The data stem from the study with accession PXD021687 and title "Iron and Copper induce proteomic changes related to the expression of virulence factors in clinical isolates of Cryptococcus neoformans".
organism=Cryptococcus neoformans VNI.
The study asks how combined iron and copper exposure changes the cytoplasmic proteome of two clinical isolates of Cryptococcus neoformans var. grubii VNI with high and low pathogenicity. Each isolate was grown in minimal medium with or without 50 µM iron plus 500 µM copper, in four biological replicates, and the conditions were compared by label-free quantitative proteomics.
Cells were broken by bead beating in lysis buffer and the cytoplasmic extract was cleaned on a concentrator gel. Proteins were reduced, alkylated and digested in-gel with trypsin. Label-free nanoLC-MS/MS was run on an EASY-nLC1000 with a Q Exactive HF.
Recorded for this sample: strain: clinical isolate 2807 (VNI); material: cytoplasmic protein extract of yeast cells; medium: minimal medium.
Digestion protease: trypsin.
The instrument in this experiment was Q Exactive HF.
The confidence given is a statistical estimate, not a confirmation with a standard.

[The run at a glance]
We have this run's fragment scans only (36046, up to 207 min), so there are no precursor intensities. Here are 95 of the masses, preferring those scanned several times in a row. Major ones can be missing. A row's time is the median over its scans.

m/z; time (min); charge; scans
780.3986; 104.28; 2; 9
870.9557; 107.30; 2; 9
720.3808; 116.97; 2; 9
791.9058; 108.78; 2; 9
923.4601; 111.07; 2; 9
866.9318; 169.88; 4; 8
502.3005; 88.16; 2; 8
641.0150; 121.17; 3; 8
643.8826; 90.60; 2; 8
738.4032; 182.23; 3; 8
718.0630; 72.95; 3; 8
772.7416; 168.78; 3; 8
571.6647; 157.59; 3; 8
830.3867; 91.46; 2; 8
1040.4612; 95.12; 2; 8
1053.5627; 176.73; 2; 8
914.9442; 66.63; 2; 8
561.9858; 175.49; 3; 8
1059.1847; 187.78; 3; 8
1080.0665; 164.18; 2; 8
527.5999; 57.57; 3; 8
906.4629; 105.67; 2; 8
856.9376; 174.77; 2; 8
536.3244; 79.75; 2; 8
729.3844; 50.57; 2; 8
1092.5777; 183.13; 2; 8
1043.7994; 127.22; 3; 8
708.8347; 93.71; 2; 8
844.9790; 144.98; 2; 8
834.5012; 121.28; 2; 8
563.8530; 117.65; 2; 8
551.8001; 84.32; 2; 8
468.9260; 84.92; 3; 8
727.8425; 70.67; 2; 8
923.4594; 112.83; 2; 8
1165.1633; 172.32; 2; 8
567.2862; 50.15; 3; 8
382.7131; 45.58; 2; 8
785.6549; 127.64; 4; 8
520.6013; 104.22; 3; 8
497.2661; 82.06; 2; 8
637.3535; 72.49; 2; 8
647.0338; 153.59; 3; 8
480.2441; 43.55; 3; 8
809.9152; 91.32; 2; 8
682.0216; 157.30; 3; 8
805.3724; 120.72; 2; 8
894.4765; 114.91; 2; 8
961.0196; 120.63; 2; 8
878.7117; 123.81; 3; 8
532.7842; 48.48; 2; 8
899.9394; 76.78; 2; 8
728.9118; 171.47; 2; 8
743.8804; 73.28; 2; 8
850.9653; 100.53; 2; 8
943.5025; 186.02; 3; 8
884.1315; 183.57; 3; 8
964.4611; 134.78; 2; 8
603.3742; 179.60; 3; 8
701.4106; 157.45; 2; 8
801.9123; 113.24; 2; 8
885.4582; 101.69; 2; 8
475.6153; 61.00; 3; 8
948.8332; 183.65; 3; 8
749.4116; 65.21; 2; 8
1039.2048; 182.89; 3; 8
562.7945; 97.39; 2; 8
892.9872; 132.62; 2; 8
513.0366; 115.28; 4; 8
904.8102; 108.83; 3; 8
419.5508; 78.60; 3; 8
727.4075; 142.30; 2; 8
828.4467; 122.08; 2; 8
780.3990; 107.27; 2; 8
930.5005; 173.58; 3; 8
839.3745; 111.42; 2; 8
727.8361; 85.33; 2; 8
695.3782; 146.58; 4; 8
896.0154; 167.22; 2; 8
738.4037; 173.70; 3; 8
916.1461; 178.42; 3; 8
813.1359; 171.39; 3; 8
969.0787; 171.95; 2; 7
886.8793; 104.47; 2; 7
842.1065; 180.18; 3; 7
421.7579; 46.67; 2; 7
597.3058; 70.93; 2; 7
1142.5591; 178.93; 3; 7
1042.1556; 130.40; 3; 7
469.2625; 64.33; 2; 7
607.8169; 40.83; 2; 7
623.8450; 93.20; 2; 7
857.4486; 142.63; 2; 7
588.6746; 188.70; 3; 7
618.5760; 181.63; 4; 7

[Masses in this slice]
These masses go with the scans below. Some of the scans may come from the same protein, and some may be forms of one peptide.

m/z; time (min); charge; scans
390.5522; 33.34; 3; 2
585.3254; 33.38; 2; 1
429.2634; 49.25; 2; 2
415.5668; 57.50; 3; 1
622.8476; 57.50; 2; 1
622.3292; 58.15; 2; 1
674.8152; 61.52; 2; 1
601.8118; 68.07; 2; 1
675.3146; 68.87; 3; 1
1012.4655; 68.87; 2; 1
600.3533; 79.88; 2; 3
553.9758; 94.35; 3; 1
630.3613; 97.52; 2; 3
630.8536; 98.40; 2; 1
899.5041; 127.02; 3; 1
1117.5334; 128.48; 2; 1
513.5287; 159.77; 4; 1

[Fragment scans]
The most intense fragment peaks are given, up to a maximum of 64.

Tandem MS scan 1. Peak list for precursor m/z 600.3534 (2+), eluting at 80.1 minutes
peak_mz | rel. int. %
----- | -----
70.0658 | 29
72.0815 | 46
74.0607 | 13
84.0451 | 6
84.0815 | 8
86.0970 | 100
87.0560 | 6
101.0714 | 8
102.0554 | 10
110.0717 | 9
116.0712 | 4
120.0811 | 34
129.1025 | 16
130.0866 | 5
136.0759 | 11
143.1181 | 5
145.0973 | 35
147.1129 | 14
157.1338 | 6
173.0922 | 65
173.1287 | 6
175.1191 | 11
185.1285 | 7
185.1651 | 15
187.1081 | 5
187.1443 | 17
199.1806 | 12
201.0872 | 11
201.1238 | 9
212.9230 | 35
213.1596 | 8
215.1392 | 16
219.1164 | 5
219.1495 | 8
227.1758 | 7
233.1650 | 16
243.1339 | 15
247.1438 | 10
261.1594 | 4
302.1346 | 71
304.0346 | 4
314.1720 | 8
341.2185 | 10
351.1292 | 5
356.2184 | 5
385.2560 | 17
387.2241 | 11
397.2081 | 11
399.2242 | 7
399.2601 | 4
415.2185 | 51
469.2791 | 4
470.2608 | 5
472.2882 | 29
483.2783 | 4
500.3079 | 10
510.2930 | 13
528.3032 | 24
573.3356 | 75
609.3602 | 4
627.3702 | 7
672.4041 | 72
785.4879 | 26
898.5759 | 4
Interpreted peaks:
ion	m/z
y1 +R	175.1191
y3 +PL	385.2560
y4 +S	472.2882
y5 +T	573.3356
y6 +V	672.4041
y7 +L	785.4879
y8 +L	898.5759
b2 +TA	173.0922
b3 +E	302.1346
b4 +L	415.2185
b5 +L	528.3032
b6 +V	627.3702
b4-H2O	397.2081
b5-H2O	510.2930
b6-H2O	609.3602
a1	74.0607
a2	145.0973
a4	387.2241
a5	500.3079
int VT-CO	173.1287
int LV-CO	185.1651
int LL-CO	199.1806
int AE	201.0872
int VT	201.1238
int LV	213.1596
int EL-CO	215.1392
int LL	227.1758
int EL	243.1339
int AEL	314.1720
int ELL	356.2184
int TSPL	399.2242
Imm-P	70.0658
Imm-V	72.0815
Imm-E-H2O	84.0451
Imm-L/I	86.0970
Imm-E	102.0554
Call: TAELLVTSPLR
Reliability: 0.99

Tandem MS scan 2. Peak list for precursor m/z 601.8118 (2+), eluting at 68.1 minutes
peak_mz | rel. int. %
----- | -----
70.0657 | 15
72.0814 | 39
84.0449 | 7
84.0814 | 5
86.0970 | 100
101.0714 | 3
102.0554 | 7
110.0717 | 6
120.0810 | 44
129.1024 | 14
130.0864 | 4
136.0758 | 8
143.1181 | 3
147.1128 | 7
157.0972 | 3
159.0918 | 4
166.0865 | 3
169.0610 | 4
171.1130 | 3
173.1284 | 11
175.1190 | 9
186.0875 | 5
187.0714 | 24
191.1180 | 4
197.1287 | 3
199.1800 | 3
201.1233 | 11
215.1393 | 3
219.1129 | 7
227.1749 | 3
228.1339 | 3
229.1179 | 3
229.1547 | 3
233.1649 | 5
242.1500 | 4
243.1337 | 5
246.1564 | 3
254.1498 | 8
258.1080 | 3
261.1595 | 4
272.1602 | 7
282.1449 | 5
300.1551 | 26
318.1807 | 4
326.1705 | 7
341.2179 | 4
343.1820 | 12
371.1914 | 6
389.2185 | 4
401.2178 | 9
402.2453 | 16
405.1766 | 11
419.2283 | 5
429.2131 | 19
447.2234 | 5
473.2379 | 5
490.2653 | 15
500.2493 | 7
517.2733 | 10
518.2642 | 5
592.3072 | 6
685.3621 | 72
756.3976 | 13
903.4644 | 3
Interpreted peaks:
ion	m/z
y1 +R	175.1190
y2 +A	246.1564
y4 +GV	402.2453
y5 +N(+0.98)	517.2733
y7 +PA	685.3621
y7(2+)	343.1820
y8 +A	756.3976
y9 +F	903.4644
b2 +EG	187.0714
b3 +I	300.1551
b4 +F	447.2234
b5 +A	518.2642
b2-H2O	169.0610
b3-H2O	282.1449
b4-H2O	429.2131
b5-H2O	500.2493
a1	102.0554
a3	272.1602
a4	419.2283
a5	490.2653
int GV-CO	129.1024
int GI-CO	143.1181
int GV	157.0972
int GI	171.1130
int FA-CO	191.1180
int FA	219.1129
int GVA	228.1339
int IF-CO	233.1649
int IF	261.1595
int GIF	318.1807
int GIFA	389.2185
Imm-P	70.0657
Imm-V	72.0814
Imm-E-H2O	84.0449
Imm-L/I	86.0970
Imm-F	120.0810
Call: EGIFAPAN(+0.98)GVAR
Reliability: 0.99

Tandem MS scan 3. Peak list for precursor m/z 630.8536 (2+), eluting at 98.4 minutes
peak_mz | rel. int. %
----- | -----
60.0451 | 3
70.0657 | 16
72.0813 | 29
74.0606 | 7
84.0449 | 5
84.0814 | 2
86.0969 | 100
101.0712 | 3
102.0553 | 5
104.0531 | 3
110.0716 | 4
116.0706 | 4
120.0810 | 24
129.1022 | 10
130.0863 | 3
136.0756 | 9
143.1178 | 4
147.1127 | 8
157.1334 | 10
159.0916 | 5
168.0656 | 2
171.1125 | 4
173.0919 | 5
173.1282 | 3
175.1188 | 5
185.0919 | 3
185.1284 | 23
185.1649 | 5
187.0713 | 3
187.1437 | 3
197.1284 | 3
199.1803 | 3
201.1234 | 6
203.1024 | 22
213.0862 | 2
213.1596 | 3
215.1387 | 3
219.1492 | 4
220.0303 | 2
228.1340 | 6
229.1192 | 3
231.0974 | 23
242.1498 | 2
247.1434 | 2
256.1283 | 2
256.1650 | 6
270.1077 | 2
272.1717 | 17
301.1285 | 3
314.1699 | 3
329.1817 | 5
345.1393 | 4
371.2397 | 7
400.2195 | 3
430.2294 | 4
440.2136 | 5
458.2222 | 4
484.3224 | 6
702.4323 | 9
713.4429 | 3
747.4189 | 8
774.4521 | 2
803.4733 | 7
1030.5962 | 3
Interpreted peaks:
ion	m/z
y1 +R	175.1188
y2 +P	272.1717
y3 +V	371.2397
y4 +L	484.3224
y6 +AF	702.4323
y7 +T	803.4733
y10 +GGL	1030.5962
b2 +TE	231.0974
b4 +GG	345.1393
b5 +L	458.2222
b2-H2O	213.0862
b3-H2O	270.1077
b5-H2O	440.2136
a1	74.0606
a2	203.1024
a5	430.2294
int GL-CO	143.1178
int GL	171.1125
int TA	173.0919
int LV-CO	185.1649
int EG	187.0713
int LT-CO	187.1437
int VP	197.1284
int LV	213.1596
int LT	215.1387
int GGL	228.1340
int GGLT	329.1817
Imm-P	70.0657
Imm-V	72.0813
Imm-E-H2O	84.0449
Imm-L/I	86.0969
Imm-E	102.0553
Imm-F	120.0810
Call: TEGGLTAFLVPR
Reliability: 0.99

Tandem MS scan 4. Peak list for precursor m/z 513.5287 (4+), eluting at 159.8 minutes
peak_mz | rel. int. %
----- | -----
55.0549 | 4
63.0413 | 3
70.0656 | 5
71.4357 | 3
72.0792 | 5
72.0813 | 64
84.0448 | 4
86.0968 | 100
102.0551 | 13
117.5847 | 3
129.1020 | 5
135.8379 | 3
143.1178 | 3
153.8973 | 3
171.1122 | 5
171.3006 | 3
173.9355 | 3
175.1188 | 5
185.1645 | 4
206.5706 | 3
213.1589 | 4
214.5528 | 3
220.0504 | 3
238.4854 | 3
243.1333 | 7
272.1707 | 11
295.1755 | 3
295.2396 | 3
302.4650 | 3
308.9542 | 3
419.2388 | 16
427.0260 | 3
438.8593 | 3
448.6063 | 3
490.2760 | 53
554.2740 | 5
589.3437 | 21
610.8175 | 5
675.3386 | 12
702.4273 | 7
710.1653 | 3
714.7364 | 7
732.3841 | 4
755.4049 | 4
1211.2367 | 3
Interpreted peaks: nothing assigned
Call: no reliable match

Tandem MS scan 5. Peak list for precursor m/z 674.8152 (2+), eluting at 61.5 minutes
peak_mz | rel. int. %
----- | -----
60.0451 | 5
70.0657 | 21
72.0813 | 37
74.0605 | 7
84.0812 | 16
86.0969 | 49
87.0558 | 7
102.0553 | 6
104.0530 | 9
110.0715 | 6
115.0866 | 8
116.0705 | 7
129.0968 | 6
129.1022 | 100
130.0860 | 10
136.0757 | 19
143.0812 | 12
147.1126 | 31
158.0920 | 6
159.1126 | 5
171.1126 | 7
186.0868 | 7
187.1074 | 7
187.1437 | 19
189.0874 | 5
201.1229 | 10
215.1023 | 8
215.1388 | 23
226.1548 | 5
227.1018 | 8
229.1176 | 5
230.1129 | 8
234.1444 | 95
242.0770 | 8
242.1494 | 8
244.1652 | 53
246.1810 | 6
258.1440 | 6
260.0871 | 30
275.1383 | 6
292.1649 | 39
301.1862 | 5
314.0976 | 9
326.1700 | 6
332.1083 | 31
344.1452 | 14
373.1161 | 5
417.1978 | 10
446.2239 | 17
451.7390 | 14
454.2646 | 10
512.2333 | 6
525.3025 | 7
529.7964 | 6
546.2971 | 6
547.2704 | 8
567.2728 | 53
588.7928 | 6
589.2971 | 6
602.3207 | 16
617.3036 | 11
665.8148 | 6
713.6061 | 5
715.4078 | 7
Interpreted peaks:
ion	m/z
y1 +K	147.1126
y2 +S	234.1444
y4 +PD	446.2239
y5 +R	602.3207
y6 +L	715.4078
y10(2+)	588.7928
y11(2+) +G	617.3036
b3 +DGS	260.0871
y1-H2O	129.1022
y1-NH3	130.0860
b3-H2O	242.0770
b4-H2O	373.1161
prec-H2O(2+)	665.8148
Imm-S	60.0451
Imm-P	70.0657
Imm-K-NH3	84.0812
Imm-L/I	86.0969
Imm-M	104.0530
y10(2+) iso1	589.2971
Call: DGSMGWLRPDSK
Reliability: 0.90

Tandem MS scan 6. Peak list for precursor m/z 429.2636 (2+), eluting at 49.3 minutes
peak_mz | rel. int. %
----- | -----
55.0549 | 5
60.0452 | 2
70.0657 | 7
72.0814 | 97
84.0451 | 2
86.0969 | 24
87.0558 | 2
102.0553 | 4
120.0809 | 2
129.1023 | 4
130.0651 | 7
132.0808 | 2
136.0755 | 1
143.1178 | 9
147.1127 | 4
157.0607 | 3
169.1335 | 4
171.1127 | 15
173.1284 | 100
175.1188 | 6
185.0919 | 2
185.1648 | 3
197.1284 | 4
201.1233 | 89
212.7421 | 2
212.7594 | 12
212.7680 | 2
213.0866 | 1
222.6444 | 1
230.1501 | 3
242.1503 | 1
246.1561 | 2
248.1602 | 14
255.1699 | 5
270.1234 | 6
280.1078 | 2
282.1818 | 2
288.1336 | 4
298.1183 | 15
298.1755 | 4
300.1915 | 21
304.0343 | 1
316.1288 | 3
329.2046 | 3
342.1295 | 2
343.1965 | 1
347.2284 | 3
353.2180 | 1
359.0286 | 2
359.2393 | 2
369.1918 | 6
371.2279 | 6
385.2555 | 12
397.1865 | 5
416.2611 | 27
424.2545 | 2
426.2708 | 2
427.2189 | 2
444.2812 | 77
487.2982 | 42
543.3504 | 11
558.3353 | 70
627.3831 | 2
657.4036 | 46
Interpreted peaks:
ion	m/z
y1 +R	175.1188
y2 +A	246.1561
y3 +L	359.2393
y4 +G	416.2611
y5 +A	487.2982
y6 +A	558.3353
y7 +V	657.4036
y7(2+)	329.2046
b2 +SL	201.1233
b3 +V	300.1915
b4 +A	371.2279
b3-H2O	282.1818
b4-H2O	353.2180
b5-H2O	424.2545
a1	60.0452
a2	173.1284
int VA-CO	143.1178
int VA	171.1127
int VAA	242.1503
Imm-V	72.0814
Imm-L/I	86.0969
Call: SLVAAGLAR
Reliability: 0.99

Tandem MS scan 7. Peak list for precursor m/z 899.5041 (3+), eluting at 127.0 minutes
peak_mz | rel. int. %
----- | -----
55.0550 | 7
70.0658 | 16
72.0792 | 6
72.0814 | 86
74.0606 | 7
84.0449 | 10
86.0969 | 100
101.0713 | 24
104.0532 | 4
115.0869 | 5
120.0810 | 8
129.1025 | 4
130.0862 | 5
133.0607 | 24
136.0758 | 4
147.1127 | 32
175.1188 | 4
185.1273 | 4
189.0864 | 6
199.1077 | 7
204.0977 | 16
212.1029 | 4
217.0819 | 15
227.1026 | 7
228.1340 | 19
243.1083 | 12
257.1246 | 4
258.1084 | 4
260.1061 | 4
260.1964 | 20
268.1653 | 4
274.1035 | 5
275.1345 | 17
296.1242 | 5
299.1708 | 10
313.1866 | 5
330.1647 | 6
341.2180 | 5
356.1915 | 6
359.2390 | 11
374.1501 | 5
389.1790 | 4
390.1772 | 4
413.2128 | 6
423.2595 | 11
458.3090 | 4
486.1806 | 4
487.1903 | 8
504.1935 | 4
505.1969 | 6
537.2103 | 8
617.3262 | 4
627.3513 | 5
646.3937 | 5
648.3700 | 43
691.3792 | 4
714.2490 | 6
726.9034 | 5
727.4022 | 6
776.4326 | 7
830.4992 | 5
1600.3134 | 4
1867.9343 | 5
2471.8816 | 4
Interpreted peaks:
ion	m/z
y1 +K	147.1127
y1(2+)	74.0606
y2 +L	260.1964
y3 +Y	423.2595
y5 +PQ	648.3700
y6 +Q	776.4326
b2 +QN	243.1083
b3 +F	390.1772
b4 +D	505.1969
b11(2+)	627.3513
b12(2+) +Q	691.3792
b13(2+) +A	726.9034
y1-H2O	129.1025
y1-NH3	130.0862
b4-H2O	487.1903
a1	101.0713
int AL	185.1273
int VQ	228.1340
int QQ	257.1246
int PGL	268.1653
int VQA	299.1708
int QAL	313.1866
int IVQ	341.2180
int NLQ	356.1915
int PQY	389.1790
Imm-P	70.0658
Imm-V	72.0814
Imm-Q-NH3	84.0449
Imm-L/I	86.0969
Imm-F	120.0810
Imm-Y	136.0758
b13(2+) iso1	727.4022
Call: QNFDLRPGLIVQALNLQQPQYLK
Reliability: 0.99
Another precursor seems to contribute: SGETESTYIADLAVALR, 2+, precursor 898.46. Ions: y1 175.1188, b3 274.1035, y3 359.2390, y4 458.3090, b5 504.1935

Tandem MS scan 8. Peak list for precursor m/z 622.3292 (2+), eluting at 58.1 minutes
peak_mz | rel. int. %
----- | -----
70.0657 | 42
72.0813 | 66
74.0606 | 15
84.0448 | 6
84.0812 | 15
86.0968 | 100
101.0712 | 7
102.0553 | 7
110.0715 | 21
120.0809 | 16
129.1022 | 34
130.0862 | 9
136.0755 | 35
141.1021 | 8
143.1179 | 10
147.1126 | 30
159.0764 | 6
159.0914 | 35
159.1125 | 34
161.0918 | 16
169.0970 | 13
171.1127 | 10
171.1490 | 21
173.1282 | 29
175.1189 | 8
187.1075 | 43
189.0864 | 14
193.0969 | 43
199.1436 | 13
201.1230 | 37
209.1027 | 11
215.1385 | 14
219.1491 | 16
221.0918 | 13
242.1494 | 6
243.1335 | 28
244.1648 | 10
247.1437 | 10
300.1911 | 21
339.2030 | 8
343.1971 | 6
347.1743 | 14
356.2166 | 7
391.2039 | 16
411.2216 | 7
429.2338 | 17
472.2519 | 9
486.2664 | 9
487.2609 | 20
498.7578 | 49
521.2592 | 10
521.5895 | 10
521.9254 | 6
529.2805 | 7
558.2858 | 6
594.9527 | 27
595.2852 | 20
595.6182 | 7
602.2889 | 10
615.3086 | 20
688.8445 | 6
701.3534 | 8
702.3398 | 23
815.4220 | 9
Interpreted peaks:
ion	m/z
y1 +K	147.1126
y5	558.2858
y6 +G	615.3086
y7 +S	702.3398
y8 +L	815.4220
y10(2+) +LE	529.2805
b2 +SV	187.1075
b3 +L	300.1911
b4 +E	429.2338
y1-H2O	129.1022
y1-NH3	130.0862
b2-H2O	169.0970
b4-H2O	411.2216
a2	159.1125
int LEL	356.2166
Imm-P	70.0657
Imm-V	72.0813
Imm-E-H2O	84.0448
Imm-K-NH3	84.0812
Imm-L/I	86.0968
Imm-Q	101.0712
Imm-E	102.0553
Call: SVLELSGPDAQK
Reliability: 0.99

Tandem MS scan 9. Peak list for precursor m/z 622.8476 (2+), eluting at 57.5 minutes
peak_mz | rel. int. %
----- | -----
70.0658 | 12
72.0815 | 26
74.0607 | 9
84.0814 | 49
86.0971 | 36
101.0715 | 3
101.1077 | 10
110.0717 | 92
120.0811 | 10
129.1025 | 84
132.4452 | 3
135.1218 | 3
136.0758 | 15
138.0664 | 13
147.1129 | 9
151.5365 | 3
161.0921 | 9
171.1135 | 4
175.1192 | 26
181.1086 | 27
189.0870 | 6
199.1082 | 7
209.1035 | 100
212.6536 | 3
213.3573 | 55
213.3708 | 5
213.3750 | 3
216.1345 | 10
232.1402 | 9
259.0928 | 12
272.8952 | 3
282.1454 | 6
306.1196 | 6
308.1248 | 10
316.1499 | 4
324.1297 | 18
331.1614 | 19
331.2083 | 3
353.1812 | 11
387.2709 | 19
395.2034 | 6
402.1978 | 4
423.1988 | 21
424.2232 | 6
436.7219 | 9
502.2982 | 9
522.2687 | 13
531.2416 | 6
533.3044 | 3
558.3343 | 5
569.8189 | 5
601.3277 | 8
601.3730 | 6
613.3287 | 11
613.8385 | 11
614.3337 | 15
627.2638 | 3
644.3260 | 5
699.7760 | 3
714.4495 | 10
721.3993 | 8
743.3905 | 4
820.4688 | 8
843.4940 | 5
Interpreted peaks:
ion	m/z
y1 +R	175.1192
y3 +VI	387.2709
y4 +D	502.2982
y5 +V	601.3730
y6 +L	714.4495
y7 +E	843.4940
b2 +KS	216.1345
b3 +D	331.1614
b4 +A	402.1978
b5 +E	531.2416
b6 +L	644.3260
b7 +V	743.3905
b2-NH3	199.1082
a1	101.1077
prec-H2O(2+)	613.8385
prec-NH3(2+)	614.3337
Imm-V	72.0815
Imm-K-NH3	84.0814
Imm-L/I	86.0971
Call: KSDAELVDVIR
Reliability: 0.99
Another precursor seems to contribute: HADVVYNLVGR, 2+, precursor 621.83. Ions: b2 209.1035, y2 232.1402, b3 324.1297, y3 331.2083, b4 423.1988, b5 522.2687, y5 558.3343, y6 721.3993, y7 820.4688

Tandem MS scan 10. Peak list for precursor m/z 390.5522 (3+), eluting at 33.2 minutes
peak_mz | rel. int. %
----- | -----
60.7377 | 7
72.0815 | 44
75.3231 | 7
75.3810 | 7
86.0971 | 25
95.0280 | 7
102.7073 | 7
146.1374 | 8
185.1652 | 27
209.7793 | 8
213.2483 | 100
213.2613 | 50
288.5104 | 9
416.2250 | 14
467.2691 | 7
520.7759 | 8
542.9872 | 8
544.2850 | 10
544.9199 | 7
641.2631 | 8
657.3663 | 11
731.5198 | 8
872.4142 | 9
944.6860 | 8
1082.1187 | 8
Interpreted peaks:
ion	m/z
y4	416.2250
y5 +Q	544.2850
y6 +I	657.3663
a2	185.1652
Imm-V	72.0815
Imm-L/I	86.0971
Call: VIYHIQPSGR
Reliability: 0.90

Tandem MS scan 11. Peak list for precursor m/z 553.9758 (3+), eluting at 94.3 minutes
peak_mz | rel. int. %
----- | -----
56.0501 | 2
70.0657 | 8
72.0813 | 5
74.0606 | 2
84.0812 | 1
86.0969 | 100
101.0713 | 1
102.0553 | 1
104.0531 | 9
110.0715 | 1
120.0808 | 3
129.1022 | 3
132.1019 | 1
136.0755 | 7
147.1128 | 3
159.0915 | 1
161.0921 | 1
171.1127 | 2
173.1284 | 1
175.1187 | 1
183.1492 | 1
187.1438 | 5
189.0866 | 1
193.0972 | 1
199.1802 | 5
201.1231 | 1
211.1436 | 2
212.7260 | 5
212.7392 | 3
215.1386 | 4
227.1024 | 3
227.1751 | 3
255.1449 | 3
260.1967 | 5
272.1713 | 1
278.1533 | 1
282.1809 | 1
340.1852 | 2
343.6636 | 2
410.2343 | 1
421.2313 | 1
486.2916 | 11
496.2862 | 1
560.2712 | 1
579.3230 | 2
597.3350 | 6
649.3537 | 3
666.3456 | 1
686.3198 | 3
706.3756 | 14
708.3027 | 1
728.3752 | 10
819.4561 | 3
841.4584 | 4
Interpreted peaks:
ion	m/z
y1 +K	147.1128
y1(2+)	74.0606
y2 +L	260.1967
y4 +PE	486.2916
y5 +Y	649.3537
y6 +G	706.3756
y7 +L	819.4561
y7(2+)	410.2343
b4	496.2862
b5 +T	597.3350
b6 +M	728.3752
b7 +L	841.4584
b7(2+)	421.2313
y1-H2O	129.1022
b3-H2O(2+)	175.1187
b5-H2O	579.3230
int LG	171.1127
int PL-CO	183.1492
int LL-CO	199.1802
int PL	211.1436
int PE	227.1024
int LL	227.1751
int PLE	340.1852
Imm-P	70.0657
Imm-K-NH3	84.0812
Imm-L/I	86.0969
Imm-E	102.0553
Imm-M	104.0531
Imm-Y	136.0755
Call: RPLETMLLGYPELK
Reliability: 0.99

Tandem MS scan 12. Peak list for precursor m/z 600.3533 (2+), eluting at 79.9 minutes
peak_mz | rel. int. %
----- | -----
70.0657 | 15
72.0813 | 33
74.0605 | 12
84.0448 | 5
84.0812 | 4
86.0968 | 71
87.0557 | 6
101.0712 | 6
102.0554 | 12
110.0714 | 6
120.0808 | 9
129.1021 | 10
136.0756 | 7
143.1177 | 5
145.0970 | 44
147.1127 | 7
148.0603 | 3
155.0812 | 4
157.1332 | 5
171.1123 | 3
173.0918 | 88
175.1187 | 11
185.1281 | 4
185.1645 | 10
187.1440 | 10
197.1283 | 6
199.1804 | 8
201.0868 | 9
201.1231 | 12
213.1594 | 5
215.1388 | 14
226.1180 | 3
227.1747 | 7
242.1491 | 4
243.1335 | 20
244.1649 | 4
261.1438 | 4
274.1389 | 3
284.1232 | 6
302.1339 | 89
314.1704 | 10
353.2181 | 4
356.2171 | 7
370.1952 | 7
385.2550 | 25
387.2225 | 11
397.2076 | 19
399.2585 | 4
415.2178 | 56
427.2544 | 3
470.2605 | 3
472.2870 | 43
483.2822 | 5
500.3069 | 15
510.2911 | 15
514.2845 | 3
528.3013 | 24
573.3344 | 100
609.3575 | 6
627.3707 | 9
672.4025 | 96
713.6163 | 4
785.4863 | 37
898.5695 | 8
Same precursor as scan 1 and at about the same time. Recurring here: that scan's b6, y1, y3, y4, y5, y6, y7 and y8.
Interpreted peaks:
ion	m/z
y1 +R	175.1187
y3 +PL	385.2550
y4 +S	472.2870
y5 +T	573.3344
y6 +V	672.4025
y7 +L	785.4863
y8 +L	898.5695
b2 +TA	173.0918
b3 +E	302.1339
b4 +L	415.2178
b5 +L	528.3013
b6 +V	627.3707
b2-H2O	155.0812
b3-H2O	284.1232
b4-H2O	397.2076
b5-H2O	510.2911
b6-H2O	609.3575
a1	74.0605
a2	145.0970
a3	274.1389
a4	387.2225
a5	500.3069
int LV-CO	185.1645
int LL-CO	199.1804
int AE	201.0868
int VT	201.1231
int LV	213.1594
int EL-CO	215.1388
int LL	227.1747
int EL	243.1335
int AEL	314.1704
int ELL	356.2171
int AELL	427.2544
Imm-P	70.0657
Imm-V	72.0813
Imm-E-H2O	84.0448
Imm-L/I	86.0968
Imm-E	102.0554
Call: TAELLVTSPLR
Reliability: 0.99

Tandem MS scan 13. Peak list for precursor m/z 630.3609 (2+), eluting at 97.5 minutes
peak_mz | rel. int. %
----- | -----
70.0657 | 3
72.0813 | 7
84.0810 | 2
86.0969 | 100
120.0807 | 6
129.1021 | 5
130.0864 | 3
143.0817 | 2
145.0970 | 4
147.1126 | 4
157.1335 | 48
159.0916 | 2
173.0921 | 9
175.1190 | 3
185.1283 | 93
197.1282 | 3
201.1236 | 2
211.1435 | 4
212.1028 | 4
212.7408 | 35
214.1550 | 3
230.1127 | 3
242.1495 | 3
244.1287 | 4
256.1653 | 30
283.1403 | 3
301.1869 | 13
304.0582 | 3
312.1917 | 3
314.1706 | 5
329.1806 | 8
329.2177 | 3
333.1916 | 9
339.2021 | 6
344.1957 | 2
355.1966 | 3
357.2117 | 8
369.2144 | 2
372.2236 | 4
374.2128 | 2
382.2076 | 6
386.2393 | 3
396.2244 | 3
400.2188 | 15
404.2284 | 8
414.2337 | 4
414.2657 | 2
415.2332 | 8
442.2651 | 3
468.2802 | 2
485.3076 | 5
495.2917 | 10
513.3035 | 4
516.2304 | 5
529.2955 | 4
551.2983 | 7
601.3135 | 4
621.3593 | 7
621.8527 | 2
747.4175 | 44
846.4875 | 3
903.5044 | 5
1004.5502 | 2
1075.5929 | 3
Interpreted peaks: nothing assigned
Call: none found

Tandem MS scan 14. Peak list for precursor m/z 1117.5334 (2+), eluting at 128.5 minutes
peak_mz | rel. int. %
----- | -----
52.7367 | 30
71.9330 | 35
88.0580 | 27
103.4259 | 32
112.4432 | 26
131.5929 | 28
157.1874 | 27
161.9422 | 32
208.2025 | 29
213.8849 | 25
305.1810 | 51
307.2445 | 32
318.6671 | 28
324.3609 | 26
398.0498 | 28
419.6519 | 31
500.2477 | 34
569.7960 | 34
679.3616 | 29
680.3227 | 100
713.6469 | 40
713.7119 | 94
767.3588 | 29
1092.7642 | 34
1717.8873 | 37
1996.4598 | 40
Interpreted peaks:
ion	m/z
y3 +ASK	305.1810
y6 +PDY	680.3227
y7 +S	767.3588
b6	500.2477
Call: ASNGGIFSSLDFSALSPDYASK
Reliability: 0.60

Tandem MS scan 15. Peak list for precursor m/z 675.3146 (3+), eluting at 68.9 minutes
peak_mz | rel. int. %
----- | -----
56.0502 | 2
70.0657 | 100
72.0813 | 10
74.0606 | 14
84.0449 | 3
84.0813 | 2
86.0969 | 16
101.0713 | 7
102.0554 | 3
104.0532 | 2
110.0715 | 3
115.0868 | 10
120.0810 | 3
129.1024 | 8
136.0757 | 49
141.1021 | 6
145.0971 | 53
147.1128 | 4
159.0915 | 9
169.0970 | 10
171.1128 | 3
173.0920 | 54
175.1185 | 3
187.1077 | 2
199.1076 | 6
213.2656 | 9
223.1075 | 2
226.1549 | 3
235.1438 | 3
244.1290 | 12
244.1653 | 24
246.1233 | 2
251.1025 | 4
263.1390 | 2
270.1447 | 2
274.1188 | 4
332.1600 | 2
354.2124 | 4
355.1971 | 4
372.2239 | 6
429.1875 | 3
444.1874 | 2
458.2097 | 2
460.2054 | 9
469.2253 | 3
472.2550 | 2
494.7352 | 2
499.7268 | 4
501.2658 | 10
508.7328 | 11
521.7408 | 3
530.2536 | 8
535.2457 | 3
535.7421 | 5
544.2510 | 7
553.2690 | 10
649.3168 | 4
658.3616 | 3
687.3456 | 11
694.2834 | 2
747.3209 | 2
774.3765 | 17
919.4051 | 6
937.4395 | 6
Interpreted peaks:
ion	m/z
y1 +K	147.1128
y1(2+)	74.0606
y2 +P	244.1653
y3 +Q	372.2239
y4 +E	501.2658
y5 +W	687.3456
y6 +S	774.3765
y7 +Y	937.4395
y7(2+)	469.2253
y9(2+) +PA	553.2690
b2 +TA	173.0920
b3 +A	244.1290
b9	919.4051
b9(2+)	460.2054
b10(2+) +P	508.7328
b11(2+) +A	544.2510
y1-H2O	129.1024
y2-H2O	226.1549
y3-H2O	354.2124
y3-NH3	355.1971
b10-H2O(2+)	499.7268
b11-H2O(2+)	535.2457
b11-NH3(2+)	535.7421
a2	145.0971
int PA-CO	141.1021
int PA	169.0970
int YS-CO	223.1075
int SW-CO	246.1233
int YS	251.1025
int SW	274.1188
int PAY	332.1600
int AYGH	429.1875
int WEQ	444.1874
Imm-P	70.0657
Imm-E-H2O	84.0449
Imm-K-NH3	84.0813
Imm-Q	101.0713
Imm-E	102.0554
Imm-H	110.0715
Imm-F	120.0810
Imm-Y	136.0757
Imm-W	159.0915
Call: TAAYGHFGNPAYSWEQPK
Reliability: 0.99

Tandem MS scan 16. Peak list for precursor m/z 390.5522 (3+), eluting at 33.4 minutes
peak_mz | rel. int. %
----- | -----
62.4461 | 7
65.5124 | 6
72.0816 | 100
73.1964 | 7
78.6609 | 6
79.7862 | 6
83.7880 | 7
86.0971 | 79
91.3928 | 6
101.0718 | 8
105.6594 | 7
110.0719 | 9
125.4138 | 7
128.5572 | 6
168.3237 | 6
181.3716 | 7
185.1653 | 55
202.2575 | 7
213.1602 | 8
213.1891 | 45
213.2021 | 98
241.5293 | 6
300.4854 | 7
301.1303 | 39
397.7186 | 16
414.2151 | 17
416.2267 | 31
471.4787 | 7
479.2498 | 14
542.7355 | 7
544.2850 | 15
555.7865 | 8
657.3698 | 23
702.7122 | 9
Same precursor as scan 10 and at about the same time. Recurring here: that scan's y4, y5 and y6.
Interpreted peaks:
ion	m/z
y4	416.2267
y5 +Q	544.2850
y6 +I	657.3698
y7(2+) +H	397.7186
y8(2+) +Y	479.2498
b2 +VI	213.1602
a2	185.1653
int YH	301.1303
int IYH	414.2151
Imm-V	72.0816
Imm-L/I	86.0971
Imm-Q	101.0718
Imm-H	110.0719
Call: VIYHIQPSGR
Reliability: 0.99

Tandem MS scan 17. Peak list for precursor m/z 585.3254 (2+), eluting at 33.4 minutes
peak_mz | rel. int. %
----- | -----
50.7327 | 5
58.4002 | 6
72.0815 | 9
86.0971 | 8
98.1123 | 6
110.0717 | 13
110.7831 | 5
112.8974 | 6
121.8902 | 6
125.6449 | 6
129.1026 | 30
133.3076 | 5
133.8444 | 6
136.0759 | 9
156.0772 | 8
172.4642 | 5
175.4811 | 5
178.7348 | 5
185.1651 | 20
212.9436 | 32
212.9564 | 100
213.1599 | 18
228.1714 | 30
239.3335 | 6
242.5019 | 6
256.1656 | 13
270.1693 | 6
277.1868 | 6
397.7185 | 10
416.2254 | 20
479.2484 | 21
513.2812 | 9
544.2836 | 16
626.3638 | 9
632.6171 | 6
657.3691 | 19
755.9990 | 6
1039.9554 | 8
The same neutral mass as scan 10, at another charge and at about the same time. Recurring here: that scan's y4, y5 and y6.
Interpreted peaks:
ion	m/z
y4	416.2254
y5 +Q	544.2836
y6 +I	657.3691
y7(2+) +H	397.7185
y8(2+) +Y	479.2484
b2 +VI	213.1599
b4 +YH	513.2812
b5 +I	626.3638
a2	185.1651
Imm-V	72.0815
Imm-L/I	86.0971
Imm-H	110.0717
Imm-Y	136.0759
Call: VIYHIQPSGR
Reliability: 0.99

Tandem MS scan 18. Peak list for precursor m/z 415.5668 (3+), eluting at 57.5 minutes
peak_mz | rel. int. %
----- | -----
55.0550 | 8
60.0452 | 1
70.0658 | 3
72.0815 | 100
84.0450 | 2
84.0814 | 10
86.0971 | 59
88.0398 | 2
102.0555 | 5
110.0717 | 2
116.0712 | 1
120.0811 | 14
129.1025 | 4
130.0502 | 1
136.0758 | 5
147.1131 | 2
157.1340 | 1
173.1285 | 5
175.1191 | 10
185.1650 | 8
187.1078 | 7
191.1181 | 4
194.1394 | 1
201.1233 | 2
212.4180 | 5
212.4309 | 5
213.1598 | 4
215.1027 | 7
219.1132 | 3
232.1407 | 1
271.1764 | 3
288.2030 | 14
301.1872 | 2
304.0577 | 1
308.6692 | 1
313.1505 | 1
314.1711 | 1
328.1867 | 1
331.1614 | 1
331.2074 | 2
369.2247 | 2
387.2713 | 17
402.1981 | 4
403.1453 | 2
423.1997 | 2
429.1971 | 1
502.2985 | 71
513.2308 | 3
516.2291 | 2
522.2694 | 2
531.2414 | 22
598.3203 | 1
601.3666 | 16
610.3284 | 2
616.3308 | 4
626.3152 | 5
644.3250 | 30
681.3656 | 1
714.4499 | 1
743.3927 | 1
Same neutral mass as scan 9, in a different charge state and at about the same time. Shared peaks include that scan's b5, b6, b7, y1, y3, y4, y5 and y6.
Interpreted peaks:
ion	m/z
y1 +R	175.1191
y2 +I	288.2030
y3 +V	387.2713
y3(2+)	194.1394
y4 +D	502.2985
y5 +V	601.3666
y5(2+)	301.1872
y6 +L	714.4499
b3 +KSD	331.1614
b4 +A	402.1981
b5 +E	531.2414
b6 +L	644.3250
b7 +V	743.3927
y2-NH3	271.1764
b3-H2O	313.1505
b5-H2O	513.2308
b6-H2O	626.3152
a6	616.3308
int LV-CO	185.1650
int VD-CO	187.1078
int LV	213.1598
int VD	215.1027
int AEL	314.1711
int LVD	328.1867
int SDAE	403.1453
int DAEL	429.1971
Imm-S	60.0452
Imm-V	72.0815
Imm-E-H2O	84.0450
Imm-K-NH3	84.0814
Imm-L/I	86.0971
Imm-D	88.0398
Imm-E	102.0555
Call: KSDAELVDVIR
Reliability: 0.99

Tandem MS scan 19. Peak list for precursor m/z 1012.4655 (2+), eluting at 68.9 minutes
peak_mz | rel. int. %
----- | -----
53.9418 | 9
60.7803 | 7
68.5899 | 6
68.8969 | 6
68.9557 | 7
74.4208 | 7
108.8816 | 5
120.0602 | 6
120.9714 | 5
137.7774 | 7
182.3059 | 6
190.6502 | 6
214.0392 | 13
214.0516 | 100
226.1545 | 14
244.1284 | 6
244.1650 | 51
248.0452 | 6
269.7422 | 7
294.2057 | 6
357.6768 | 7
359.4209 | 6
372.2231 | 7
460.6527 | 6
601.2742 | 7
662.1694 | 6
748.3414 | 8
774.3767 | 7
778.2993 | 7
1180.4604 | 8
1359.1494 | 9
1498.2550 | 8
The same neutral mass as scan 15, at another charge and at about the same time. The peaks in common include scan 15's b3, y2, y3 and y6.
Interpreted peaks:
ion	m/z
y2 +PK	244.1650
y3 +Q	372.2231
y6 +SWE	774.3767
b3 +TAA	244.1284
b6 +YGH	601.2742
b7 +F	748.3414
y2-H2O	226.1545
Call: TAAYGHFGNPAYSWEQPK
Reliability: 0.90

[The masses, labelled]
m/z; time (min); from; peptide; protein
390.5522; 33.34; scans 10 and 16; VIYHIQPSGR; S-adenosylmethionine synthase (J9VGS7)
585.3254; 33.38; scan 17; VIYHIQPSGR; S-adenosylmethionine synthase (J9VGS7)
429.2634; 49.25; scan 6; SLVAAGLAR; S-adenosylmethionine synthase (J9VGS7)
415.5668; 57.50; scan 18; KSDAELVDVIR; S-adenosylmethionine synthase (J9VGS7)
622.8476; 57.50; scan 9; KSDAELVDVIR; S-adenosylmethionine synthase (J9VGS7)
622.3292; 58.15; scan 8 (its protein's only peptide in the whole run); SVLELSGPDAQK; Iron-sulfur cluster assembly factor IBA57 homolog, mitochondrial (J9VE00) (rests on one peptide)
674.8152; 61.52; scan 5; DGSMGWLRPDSK; S-adenosylmethionine synthase (J9VGS7)
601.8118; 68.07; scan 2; EGIFAPAN(+0.98)GVAR; Phosphoglycerate mutase (J9VZL1)
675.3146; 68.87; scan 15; TAAYGHFGNPAYSWEQPK; S-adenosylmethionine synthase (J9VGS7)
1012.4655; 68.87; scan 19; TAAYGHFGNPAYSWEQPK; S-adenosylmethionine synthase (J9VGS7)
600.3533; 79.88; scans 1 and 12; TAELLVTSPLR; Phosphoglycerate mutase (J9VZL1)
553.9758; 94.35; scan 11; RPLETMLLGYPELK; Phosphoglycerate mutase (J9VZL1)
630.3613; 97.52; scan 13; unlabelled; -
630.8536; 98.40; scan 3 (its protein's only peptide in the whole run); TEGGLTAFLVPR; Acyl-CoA dehydrogenase (J9VID6) (rests on one peptide)
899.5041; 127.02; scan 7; QNFDLRPGLIVQALNLQQPQYLK; S-adenosylmethionine synthase (J9VGS7)
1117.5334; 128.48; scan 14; ASNGGIFSSLDFSALSPDYASK (uncertain); Phosphoglycerate mutase (J9VZL1), if the peptide is right
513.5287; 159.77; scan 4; unlabelled; -

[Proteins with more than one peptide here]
- Scans 1, 2, 11 and 12: 3 peptides of Phosphoglycerate mutase (CNAG_04475, J9VZL1). These scans cover residues 57-81 and 139-150 of its 234 residues. Scan 14 may belong here too.
- Scans 5, 6, 7, 9, 10, 15, 16, 17, 18 and 19: 6 peptides of S-adenosylmethionine synthase (CNAG_00418, J9VGS7). These scans cover residues 171-182, 242-251, 306-314 and 342-393 of its 397 residues.